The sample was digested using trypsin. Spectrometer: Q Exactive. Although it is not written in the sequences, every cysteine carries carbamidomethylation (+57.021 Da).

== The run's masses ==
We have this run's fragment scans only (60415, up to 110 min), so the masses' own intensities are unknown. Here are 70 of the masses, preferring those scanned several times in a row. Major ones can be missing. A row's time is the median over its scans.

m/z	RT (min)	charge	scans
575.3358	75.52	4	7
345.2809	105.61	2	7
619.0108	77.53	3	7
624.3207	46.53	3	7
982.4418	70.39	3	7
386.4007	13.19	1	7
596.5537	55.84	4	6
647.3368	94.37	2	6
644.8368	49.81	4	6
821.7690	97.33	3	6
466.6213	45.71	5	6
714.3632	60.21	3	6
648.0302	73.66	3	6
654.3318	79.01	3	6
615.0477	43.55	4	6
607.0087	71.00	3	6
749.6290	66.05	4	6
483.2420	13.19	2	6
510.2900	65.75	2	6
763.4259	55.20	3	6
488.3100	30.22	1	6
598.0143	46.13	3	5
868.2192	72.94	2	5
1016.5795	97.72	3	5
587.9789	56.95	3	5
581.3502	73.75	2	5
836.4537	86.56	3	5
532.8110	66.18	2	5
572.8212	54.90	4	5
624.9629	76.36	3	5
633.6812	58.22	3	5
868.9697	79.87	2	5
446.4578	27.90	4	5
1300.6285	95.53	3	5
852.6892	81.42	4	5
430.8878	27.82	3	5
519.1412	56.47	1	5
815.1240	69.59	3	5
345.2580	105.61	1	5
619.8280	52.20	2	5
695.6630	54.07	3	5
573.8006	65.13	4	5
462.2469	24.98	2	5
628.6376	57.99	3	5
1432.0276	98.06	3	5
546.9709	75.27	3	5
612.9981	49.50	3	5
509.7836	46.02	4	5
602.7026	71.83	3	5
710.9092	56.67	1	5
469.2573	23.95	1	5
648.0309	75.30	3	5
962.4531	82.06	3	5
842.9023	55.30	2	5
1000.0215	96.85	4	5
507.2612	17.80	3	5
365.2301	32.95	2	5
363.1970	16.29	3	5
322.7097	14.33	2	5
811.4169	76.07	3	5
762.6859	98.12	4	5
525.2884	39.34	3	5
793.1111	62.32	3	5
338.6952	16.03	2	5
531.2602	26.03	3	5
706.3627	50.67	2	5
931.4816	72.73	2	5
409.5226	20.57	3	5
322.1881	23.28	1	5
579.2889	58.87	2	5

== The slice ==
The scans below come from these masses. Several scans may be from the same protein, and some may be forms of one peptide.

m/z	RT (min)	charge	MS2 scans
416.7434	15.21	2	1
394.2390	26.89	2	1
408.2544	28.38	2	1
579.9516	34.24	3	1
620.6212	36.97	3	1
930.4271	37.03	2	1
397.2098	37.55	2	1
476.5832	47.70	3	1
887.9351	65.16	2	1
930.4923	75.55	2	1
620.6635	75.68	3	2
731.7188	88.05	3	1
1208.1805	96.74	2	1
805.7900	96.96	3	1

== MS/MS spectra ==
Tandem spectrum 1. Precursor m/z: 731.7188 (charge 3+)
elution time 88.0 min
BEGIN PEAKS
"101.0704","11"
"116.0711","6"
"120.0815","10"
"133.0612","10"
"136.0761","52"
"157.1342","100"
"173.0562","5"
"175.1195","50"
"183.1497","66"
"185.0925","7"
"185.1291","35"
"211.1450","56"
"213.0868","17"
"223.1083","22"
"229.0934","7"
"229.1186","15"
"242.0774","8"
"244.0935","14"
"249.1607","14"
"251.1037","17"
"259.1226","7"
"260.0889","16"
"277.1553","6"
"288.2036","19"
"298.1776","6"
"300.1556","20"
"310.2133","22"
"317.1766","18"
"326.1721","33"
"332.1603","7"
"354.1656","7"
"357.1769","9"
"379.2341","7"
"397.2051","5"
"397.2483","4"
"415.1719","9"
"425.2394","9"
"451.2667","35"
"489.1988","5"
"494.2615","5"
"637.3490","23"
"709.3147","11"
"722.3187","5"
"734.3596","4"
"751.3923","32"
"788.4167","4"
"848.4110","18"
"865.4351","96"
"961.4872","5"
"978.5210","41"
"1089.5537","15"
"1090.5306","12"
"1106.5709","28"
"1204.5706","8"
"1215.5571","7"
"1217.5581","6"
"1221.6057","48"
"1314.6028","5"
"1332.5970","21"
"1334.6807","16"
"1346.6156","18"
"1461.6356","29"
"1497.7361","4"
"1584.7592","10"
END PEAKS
ID: AIDPIVSYIDQLNNWYIR
Confidence: 99%
Peak labels: y1 175.1195 | y2 288.2036 | y3 451.2667 | y4 637.3490 | y5 751.3923 | y6 865.4351 | y7 978.5210 | y8 1106.5709 | y9 1221.6057 | y10 1334.6807 | y11 1497.7361 | y12 1584.7592 | b2 185.1291 | b3 300.1556 | b4 397.2051 | y5-NH3 734.3596 | y6-NH3 848.4110 | y7-NH3 961.4872 | y8-NH3 1089.5537 | y9-NH3 1204.5706 | a2 157.1342 | internal PI-CO 183.1497 | internal DP-CO 185.0925 | internal PI 211.1450 | internal DP 213.0868 | internal SY-CO 223.1083 | internal NN 229.0934 | internal ID 229.1186 | internal DQ 244.0935 | internal YI-CO 249.1607 | internal SY 251.1037 | internal YI 277.1553 | internal PIV 310.2133 | internal IDP 326.1721 | internal IDQ 357.1769 | internal PIVS 397.2483 | internal NNW 415.1719 | internal DPIV 425.2394 | immonium Q 101.0704 | immonium Y 136.0761

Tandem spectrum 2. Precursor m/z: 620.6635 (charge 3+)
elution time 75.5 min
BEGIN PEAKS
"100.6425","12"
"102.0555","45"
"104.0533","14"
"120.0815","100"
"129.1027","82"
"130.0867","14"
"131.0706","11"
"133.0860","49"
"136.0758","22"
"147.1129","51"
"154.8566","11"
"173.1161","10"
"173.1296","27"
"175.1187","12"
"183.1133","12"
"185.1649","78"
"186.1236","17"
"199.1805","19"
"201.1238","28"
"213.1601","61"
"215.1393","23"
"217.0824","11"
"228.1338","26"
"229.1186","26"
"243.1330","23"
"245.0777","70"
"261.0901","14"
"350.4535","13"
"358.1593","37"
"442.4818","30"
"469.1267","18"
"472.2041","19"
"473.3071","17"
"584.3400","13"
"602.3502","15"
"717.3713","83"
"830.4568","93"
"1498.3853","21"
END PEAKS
ID: VLLEMEDSIIDELNVK
Confidence: 90%
Peak labels: y1 147.1129 | y4 473.3071 | y5 602.3502 | y6 717.3713 | y7 830.4568 | b2 213.1601 | y1-H2O 129.1027 | y1-NH3 130.0867 | y5-H2O 584.3400 | a2 185.1649 | internal IDE 358.1593 | internal DELN 472.2041 | immonium E 102.0555 | immonium M 104.0533

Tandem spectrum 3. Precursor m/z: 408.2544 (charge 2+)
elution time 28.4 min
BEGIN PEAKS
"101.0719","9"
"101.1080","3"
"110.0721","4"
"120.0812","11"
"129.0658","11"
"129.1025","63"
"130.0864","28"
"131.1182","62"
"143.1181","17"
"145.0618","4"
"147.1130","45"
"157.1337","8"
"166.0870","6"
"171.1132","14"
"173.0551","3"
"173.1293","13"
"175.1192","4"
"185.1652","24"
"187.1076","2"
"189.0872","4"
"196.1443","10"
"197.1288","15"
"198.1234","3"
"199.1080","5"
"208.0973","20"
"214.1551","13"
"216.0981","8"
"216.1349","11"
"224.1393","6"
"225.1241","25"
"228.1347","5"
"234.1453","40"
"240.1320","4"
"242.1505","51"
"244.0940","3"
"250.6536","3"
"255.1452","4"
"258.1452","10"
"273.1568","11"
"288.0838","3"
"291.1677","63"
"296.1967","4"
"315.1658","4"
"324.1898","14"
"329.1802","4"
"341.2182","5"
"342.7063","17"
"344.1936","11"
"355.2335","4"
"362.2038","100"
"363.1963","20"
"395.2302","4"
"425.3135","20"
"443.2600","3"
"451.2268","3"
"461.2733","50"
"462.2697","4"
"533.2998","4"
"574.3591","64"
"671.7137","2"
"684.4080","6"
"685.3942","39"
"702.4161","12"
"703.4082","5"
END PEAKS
ID: IQLVAGSK
Confidence: 99%
Peak labels: y1 147.1130 | y2 234.1453 | y3 291.1677 | y4 362.2038 | y5 461.2733 | y6 574.3591 | y7 702.4161 | b2 242.1505 | b3 355.2335 | y1-H2O 129.1025 | y1-NH3 130.0864 | y2-H2O 216.1349 | y3-H2O 273.1568 | y4-H2O 344.1936 | y5-H2O 443.2600 | y7-H2O 684.4080 | y7-NH3 685.3942 | y7-H2O++ 342.7063 | b2-H2O 224.1393 | b2-NH3 225.1241 | a2 214.1551 | internal AG 129.0658 | internal VA-CO 143.1181 | internal GS 145.0618 | internal VA 171.1132 | internal AGS 216.0981 | internal VAG 228.1347 | internal VAGS 315.1658 | internal QLV 341.2182 | immonium Q 101.0719 | immonium K 101.1080

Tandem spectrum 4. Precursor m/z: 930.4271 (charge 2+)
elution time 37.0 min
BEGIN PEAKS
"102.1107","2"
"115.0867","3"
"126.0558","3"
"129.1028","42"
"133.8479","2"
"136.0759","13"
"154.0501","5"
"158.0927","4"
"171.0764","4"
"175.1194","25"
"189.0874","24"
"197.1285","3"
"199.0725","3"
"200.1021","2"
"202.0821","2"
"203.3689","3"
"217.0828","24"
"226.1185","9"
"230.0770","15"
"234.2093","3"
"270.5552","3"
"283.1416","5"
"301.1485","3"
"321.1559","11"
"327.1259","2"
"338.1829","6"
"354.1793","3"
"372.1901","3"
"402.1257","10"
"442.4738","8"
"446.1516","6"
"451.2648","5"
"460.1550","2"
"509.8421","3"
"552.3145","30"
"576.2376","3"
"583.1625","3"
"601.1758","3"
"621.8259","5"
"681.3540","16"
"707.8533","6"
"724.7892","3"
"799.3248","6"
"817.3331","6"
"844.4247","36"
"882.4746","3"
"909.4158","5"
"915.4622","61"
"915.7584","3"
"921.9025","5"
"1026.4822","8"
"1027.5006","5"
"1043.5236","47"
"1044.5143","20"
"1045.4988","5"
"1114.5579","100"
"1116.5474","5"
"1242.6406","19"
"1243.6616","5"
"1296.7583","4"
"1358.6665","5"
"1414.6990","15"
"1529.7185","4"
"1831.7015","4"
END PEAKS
ID: SENDGDKAQAYETLYR
Confidence: 99%
Peak labels: y1 175.1194 | y2 338.1829 | y3 451.2648 | y4 552.3145 | y5 681.3540 | y6 844.4247 | y7 915.4622 | y8 1043.5236 | y9 1114.5579 | y10 1242.6406 | y10++ 621.8259 | y12 1414.6990 | y12++ 707.8533 | y13 1529.7185 | b2 217.0828 | b4 446.1516 | b8 817.3331 | y1-NH3 158.0927 | y2-NH3 321.1559 | y8-NH3 1026.4822 | b2-H2O 199.0725 | b6-NH3 601.1758 | b8-H2O 799.3248 | a2 189.0874 | prec-NH3++ 921.9025 | internal AQ 200.1021 | internal ND-CO 202.0821 | internal ND 230.0770 | internal GDK 301.1485 | internal GDKA 372.1901 | internal NDGD 402.1257 | immonium Y 136.0759

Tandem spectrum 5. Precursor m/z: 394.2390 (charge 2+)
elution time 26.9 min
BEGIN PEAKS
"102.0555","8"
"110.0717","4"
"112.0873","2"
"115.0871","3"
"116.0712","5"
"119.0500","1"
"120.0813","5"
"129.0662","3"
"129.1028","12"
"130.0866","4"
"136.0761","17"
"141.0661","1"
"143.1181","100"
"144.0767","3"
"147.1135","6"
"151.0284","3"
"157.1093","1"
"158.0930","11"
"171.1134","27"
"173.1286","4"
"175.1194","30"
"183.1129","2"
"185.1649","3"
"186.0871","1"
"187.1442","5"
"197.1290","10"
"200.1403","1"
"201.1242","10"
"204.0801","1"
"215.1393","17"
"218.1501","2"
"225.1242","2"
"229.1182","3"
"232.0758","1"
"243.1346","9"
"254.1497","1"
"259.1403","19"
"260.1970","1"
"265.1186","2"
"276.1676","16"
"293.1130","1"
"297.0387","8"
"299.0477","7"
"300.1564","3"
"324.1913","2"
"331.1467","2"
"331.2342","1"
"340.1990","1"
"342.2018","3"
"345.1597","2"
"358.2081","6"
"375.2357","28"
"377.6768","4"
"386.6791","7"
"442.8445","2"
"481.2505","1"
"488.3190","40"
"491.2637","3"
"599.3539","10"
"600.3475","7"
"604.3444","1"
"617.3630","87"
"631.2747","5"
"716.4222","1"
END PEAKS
ID: AVEIVTR
Confidence: 99%
Peak labels: y1 175.1194 | y2 276.1676 | y3 375.2357 | y4 488.3190 | y5 617.3630 | b2 171.1134 | b3 300.1564 | y1-H2O 157.1093 | y1-NH3 158.0930 | y2-NH3 259.1403 | y3-NH3 358.2081 | y5-H2O 599.3539 | a2 143.1181 | internal VT-CO 173.1286 | internal VT-H2O 183.1129 | internal VT 201.1242 | internal EI-CO 215.1393 | internal EI-H2O 225.1242 | internal VE 229.1182 | internal EI 243.1346 | internal VEI-H2O 324.1913 | internal VEI 342.2018 | immonium E 102.0555 | immonium R-NH3 112.0873

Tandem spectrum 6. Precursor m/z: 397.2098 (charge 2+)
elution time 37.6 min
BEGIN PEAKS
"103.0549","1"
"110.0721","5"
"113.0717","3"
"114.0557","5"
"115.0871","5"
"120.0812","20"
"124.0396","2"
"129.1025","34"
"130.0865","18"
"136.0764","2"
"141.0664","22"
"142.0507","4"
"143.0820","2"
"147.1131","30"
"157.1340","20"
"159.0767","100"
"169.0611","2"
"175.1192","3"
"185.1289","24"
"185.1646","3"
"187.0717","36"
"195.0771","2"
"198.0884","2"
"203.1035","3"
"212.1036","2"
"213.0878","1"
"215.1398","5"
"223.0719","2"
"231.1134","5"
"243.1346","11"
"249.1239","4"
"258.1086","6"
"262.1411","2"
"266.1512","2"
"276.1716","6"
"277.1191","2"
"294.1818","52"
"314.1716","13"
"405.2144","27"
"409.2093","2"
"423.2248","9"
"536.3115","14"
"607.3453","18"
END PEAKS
ID: DAALEFK
Confidence: 99%
Peak labels: y1 147.1131 | y2 294.1818 | y3 423.2248 | y4 536.3115 | y5 607.3453 | b2 187.0717 | b3 258.1086 | y1-H2O 129.1025 | y1-NH3 130.0865 | y2-H2O 276.1716 | y3-H2O 405.2144 | b2-H2O 169.0611 | a2 159.0767 | internal AA-CO 115.0871 | internal AA 143.0820 | internal AL-CO 157.1340 | internal AL 185.1289 | internal LE-CO 215.1398 | internal LE 243.1346 | internal EF-CO 249.1239 | internal EF 277.1191 | internal ALE 314.1716 | immonium F 120.0812

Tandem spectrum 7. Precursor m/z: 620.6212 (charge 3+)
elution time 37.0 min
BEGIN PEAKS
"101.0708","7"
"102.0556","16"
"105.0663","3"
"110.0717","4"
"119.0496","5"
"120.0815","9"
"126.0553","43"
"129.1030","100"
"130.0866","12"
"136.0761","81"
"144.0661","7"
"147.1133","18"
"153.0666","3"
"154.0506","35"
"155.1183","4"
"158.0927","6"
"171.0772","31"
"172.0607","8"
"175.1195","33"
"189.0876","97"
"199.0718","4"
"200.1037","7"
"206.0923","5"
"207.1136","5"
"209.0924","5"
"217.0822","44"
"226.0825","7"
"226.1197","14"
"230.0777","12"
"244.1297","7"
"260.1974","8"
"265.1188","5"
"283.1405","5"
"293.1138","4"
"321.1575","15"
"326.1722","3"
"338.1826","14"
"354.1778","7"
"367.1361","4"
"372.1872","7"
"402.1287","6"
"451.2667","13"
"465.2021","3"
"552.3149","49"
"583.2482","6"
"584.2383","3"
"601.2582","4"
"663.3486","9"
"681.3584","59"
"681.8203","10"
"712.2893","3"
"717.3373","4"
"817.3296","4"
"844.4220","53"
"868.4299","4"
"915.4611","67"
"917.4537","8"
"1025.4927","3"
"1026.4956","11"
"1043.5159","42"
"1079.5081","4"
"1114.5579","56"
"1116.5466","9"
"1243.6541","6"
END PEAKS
The same neutral mass as scan 4, in a different charge state and at about the same time. Recurring here: that scan's y2, y3, y4, y5, y6, y7, y8 and y9.
ID: SENDGDKAQAYETLYR
Confidence: 99%
Peak labels: y1 175.1195 | y2 338.1826 | y3 451.2667 | y4 552.3149 | y5 681.3584 | y6 844.4220 | y7 915.4611 | y8 1043.5159 | y9 1114.5579 | b2 217.0822 | b8 817.3296 | y1-NH3 158.0927 | y2-NH3 321.1575 | y5-H2O 663.3486 | y8-NH3 1026.4956 | b2-H2O 199.0718 | a2 189.0876 | internal AQ 200.1037 | internal ND 230.0777 | internal DK 244.1297 | internal YE-CO 265.1188 | internal YE 293.1138 | internal GDKA 372.1872 | internal NDGD 402.1287 | internal AYET 465.2021 | immonium Q 101.0708 | immonium E 102.0556 | immonium Y 136.0761

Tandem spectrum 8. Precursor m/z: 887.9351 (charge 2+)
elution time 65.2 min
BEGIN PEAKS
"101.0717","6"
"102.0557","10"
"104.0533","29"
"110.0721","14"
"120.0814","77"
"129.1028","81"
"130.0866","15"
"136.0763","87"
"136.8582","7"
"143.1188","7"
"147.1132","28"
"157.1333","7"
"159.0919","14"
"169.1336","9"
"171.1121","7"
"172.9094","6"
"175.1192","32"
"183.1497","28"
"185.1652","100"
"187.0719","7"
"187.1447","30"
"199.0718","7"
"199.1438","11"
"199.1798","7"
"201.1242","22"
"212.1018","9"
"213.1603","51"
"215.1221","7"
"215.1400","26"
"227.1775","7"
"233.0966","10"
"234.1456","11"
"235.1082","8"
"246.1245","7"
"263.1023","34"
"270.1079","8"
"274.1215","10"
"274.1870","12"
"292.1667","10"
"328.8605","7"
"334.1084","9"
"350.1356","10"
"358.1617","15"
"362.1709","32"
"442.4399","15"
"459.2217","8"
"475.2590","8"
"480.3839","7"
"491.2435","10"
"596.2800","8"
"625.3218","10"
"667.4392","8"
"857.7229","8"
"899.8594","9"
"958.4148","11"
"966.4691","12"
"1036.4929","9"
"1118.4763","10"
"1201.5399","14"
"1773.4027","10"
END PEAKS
ID: LVFDVTAAM[Oxidation]DAYDLSK
Confidence: 90%
Peak labels: y1 147.1132 | y2 234.1456 | y5 625.3218 | y8 958.4148 | y11 1201.5399 | b2 213.1603 | b4 475.2590 | y1-H2O 129.1028 | y1-NH3 130.0866 | y10-CH4SO 1036.4929 | a2 185.1652 | internal DA 187.0719 | internal VT 201.1242 | internal AY 235.1082 | internal FD 263.1023 | internal AM[Oxidation]D 334.1084 | internal DAY 350.1356 | internal VFD 362.1709 | immonium M 104.0533 | immonium F 120.0814 | immonium Y 136.0763

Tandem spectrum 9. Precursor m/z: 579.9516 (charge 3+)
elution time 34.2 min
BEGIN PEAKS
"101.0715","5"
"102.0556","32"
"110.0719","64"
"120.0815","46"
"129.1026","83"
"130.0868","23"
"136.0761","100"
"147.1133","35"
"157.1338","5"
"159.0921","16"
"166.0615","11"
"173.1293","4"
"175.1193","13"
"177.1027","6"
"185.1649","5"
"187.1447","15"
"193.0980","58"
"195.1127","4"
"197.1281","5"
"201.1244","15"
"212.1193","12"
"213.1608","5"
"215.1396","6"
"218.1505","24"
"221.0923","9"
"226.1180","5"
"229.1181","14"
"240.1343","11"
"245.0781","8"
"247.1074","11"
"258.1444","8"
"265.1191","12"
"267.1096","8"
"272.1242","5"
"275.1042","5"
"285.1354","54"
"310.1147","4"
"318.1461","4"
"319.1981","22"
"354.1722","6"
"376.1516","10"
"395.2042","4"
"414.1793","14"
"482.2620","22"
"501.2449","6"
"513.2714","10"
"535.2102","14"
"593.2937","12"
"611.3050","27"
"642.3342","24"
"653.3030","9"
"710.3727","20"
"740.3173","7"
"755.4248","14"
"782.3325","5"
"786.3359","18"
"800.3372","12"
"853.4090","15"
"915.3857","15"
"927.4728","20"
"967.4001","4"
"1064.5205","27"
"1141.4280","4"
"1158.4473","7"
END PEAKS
ID: FHEKEDELVEYTAK
Confidence: 99%
Peak labels: y1 147.1133 | y2 218.1505 | y3 319.1981 | y4 482.2620 | y5 611.3050 | y6 710.3727 | b2 285.1354 | b3 414.1793 | b6 786.3359 | b7 915.3857 | y1-H2O 129.1026 | y1-NH3 130.0868 | y2-NH3 201.1244 | y5-H2O 593.2937 | b5-H2O 653.3030 | internal LV-CO 185.1649 | internal LV 213.1608 | internal VE 229.1181 | internal EK-H2O 240.1343 | internal ED 245.0781 | internal YT-H2O 247.1074 | internal EK 258.1444 | internal YT 265.1191 | internal HE 267.1096 | internal HEK 395.2042 | immonium E 102.0556 | immonium H 110.0719 | immonium F 120.0815 | immonium Y 136.0761

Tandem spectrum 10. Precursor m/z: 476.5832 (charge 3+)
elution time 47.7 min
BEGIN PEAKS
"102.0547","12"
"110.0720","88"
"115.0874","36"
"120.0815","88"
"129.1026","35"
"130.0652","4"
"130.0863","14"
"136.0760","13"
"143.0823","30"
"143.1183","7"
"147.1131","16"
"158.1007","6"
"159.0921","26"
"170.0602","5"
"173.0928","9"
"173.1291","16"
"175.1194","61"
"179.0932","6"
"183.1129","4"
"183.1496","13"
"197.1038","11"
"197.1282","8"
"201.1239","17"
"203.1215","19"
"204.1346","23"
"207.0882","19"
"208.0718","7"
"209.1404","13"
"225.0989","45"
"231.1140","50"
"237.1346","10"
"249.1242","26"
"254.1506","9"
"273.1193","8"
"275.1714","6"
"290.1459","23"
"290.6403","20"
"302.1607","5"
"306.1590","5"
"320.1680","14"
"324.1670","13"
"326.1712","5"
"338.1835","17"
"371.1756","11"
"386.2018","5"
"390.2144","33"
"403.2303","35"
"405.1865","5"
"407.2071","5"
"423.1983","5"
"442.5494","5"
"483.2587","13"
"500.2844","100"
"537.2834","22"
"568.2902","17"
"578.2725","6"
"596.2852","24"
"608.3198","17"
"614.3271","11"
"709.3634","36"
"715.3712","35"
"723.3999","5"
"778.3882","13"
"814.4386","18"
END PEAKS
ID: EFLSHVTNPLDR
Confidence: 98%
Peak labels: y1 175.1194 | y2 290.1459 | y3 403.2303 | y4 500.2844 | y5 614.3271 | y6 715.3712 | y7 814.4386 | y2-NH3 273.1193 | y3-NH3 386.2018 | y4-NH3 483.2587 | b5-H2O 596.2852 | a1 102.0547 | a2 249.1242 | internal LS-CO 173.1291 | internal LS-H2O 183.1129 | internal SH-CO 197.1038 | internal LS 201.1239 | internal SH-H2O 207.0882 | internal HV-CO 209.1404 | internal SH 225.0989 | internal HV 237.1346 | internal SHV-H2O 306.1590 | internal SHV 324.1670 | internal PLD 326.1712 | internal LSH 338.1835 | immonium H 110.0720 | immonium F 120.0815
Probable co-eluting peptide: AAVTAFWGK (2+, m/z 475.76): b2 143.0823 | y1 147.1131 | y2 204.1346 | y3 390.2144 | y4 537.2834 | y5 608.3198 | y6 709.3634

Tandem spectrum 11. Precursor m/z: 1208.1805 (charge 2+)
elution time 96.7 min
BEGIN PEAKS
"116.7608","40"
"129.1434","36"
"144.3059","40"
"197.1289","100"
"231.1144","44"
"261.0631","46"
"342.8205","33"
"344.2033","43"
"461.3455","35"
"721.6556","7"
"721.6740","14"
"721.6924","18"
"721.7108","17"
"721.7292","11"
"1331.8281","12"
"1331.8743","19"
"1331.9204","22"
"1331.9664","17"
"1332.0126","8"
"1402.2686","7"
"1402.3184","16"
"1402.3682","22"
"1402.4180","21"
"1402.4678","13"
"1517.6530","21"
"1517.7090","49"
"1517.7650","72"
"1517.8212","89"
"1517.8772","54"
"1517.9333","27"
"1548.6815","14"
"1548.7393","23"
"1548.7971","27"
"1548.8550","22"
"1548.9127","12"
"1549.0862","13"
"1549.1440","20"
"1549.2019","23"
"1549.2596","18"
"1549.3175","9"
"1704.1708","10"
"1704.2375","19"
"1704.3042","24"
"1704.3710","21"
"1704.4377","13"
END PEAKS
ID: FTLVAAPVVPFITETIWQNLR
Confidence: 60%
Could also be: something unlisted - 40%
Peak labels: y12 1517.8212 | b2-H2O 231.1144 | b3-H2O 344.2033

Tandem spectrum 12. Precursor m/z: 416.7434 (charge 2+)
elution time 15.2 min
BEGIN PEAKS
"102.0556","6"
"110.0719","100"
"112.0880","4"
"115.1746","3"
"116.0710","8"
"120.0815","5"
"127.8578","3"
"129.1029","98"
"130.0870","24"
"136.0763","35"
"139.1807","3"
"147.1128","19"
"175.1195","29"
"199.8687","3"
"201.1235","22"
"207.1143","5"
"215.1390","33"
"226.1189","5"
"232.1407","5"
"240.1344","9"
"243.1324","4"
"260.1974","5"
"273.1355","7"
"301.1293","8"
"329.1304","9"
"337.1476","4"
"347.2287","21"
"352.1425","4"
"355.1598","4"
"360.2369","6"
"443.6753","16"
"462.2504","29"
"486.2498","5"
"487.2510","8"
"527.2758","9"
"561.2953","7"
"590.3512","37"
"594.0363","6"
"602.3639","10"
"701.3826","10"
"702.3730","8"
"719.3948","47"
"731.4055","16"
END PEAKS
ID: IEKDSLK
Confidence: 98%
Peak labels: y1 147.1128 | y2 260.1974 | y3 347.2287 | y4 462.2504 | y5 590.3512 | y6 719.3948 | b2 243.1324 | b4 486.2498 | y1-H2O 129.1029 | y1-NH3 130.0870 | y6-H2O 701.3826 | y6-NH3 702.3730 | a2 215.1390 | immonium E 102.0556

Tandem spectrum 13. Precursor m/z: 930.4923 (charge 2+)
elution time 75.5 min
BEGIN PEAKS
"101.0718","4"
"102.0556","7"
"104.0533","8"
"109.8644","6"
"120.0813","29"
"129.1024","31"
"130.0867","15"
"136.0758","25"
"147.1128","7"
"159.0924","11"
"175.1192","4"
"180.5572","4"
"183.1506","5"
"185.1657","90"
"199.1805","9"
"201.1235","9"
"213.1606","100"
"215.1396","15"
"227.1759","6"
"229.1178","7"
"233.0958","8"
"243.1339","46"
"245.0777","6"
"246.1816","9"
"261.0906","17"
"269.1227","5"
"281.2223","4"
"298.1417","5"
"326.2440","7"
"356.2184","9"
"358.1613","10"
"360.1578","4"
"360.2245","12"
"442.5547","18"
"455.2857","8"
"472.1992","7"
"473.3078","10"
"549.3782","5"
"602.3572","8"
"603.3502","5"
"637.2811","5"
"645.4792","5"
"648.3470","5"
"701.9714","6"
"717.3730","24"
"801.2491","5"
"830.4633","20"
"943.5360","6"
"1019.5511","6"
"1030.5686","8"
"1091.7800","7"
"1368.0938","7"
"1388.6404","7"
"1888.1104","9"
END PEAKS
The same neutral mass as scan 2, in a different charge state and at about the same time. Recurring here: scan 2's b2, y1, y4, y5, y6 and y7.
ID: VLLEMEDSIIDELNVK
Confidence: 99%
Peak labels: y1 147.1128 | y2 246.1816 | y3 360.2245 | y4 473.3078 | y5 602.3572 | y6 717.3730 | y7 830.4633 | y8 943.5360 | y9 1030.5686 | b2 213.1606 | b3 326.2440 | b4 455.2857 | y1-H2O 129.1024 | y1-NH3 130.0867 | a2 185.1657 | internal LL-CO 199.1805 | internal SI 201.1235 | internal LE-CO 215.1396 | internal LL 227.1759 | internal ID 229.1178 | internal EM-CO 233.0958 | internal LE 243.1339 | internal ED 245.0777 | internal EM 261.0906 | internal LLE 356.2184 | internal IDE 358.1613 | immonium E 102.0556 | immonium M 104.0533

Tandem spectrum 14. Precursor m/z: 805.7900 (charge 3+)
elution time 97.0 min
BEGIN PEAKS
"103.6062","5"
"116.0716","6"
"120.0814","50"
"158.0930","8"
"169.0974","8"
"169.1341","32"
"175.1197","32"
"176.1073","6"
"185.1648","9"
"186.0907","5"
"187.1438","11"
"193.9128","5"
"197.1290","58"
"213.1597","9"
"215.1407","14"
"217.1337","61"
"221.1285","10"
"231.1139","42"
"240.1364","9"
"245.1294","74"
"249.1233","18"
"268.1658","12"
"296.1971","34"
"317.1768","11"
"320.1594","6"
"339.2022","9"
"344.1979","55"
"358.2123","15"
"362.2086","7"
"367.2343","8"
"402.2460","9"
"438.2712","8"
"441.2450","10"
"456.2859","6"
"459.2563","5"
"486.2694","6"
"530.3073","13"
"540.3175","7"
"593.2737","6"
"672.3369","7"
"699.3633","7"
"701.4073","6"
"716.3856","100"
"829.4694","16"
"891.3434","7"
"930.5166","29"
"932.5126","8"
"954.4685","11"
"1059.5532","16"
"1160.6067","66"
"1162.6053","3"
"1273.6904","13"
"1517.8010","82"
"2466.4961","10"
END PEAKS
ID: FTLVAAPVVPFITETIWQNLR
Confidence: 99%
Peak labels: y1 175.1197 | y3 402.2460 | y4 530.3073 | y5 716.3856 | y6 829.4694 | y7 930.5166 | y8 1059.5532 | y9 1160.6067 | y10 1273.6904 | y12 1517.8010 | b2 249.1233 | b3 362.2086 | y1-NH3 158.0930 | y5-NH3 699.3633 | b2-H2O 231.1139 | b3-H2O 344.1979 | a2 221.1285 | internal AP 169.0974 | internal PV-CO 169.1341 | internal LV-CO 185.1648 | internal TL-CO 187.1438 | internal PV 197.1290 | internal LV 213.1597 | internal TL 215.1407 | internal PF-CO 217.1337 | internal AAP 240.1364 | internal PF 245.1294 | internal APV 268.1658 | internal PVV 296.1971 | internal VAAP 339.2022 | internal PFI 358.2123 | internal APVV 367.2343 | internal PVVPF 540.3175 | immonium F 120.0814

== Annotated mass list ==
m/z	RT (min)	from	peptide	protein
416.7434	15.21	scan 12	IEKDSLK	ileS
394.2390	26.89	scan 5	AVEIVTR	ileS
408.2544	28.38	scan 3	IQLVAGSK	ileS
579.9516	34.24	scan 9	FHEKEDELVEYTAK	ileS
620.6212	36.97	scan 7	SENDGDKAQAYETLYR	ileS
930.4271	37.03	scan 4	SENDGDKAQAYETLYR	ileS
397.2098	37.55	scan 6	DAALEFK	ileS
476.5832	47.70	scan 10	EFLSHVTNPLDR	ileS
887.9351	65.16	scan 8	LVFDVTAAM[Oxidation]DAYDLSK	ileS
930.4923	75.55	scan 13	VLLEMEDSIIDELNVK	ileS
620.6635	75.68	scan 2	VLLEMEDSIIDELNVK	ileS
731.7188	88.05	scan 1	AIDPIVSYIDQLNNWYIR	ileS
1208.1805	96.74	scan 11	FTLVAAPVVPFITETIWQNLR (uncertain)	ileS, if the peptide is right
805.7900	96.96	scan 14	FTLVAAPVVPFITETIWQNLR	ileS

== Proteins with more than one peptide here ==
- Scans 1, 2, 3, 4, 5, 6, 7, 8, 9, 10, 12, 13 and 14: 11 peptides of Isoleucine--tRNA ligase (ileS, A0A0B7GSV4, Treponema phagedenis). These scans cover residues 708-719, 728-761, 770-785, 790-810, 832-838, 866-872, 879-894, 898-911, 970-976 and 1023-1030 of its 1086 residues. Scan 11 may belong here too.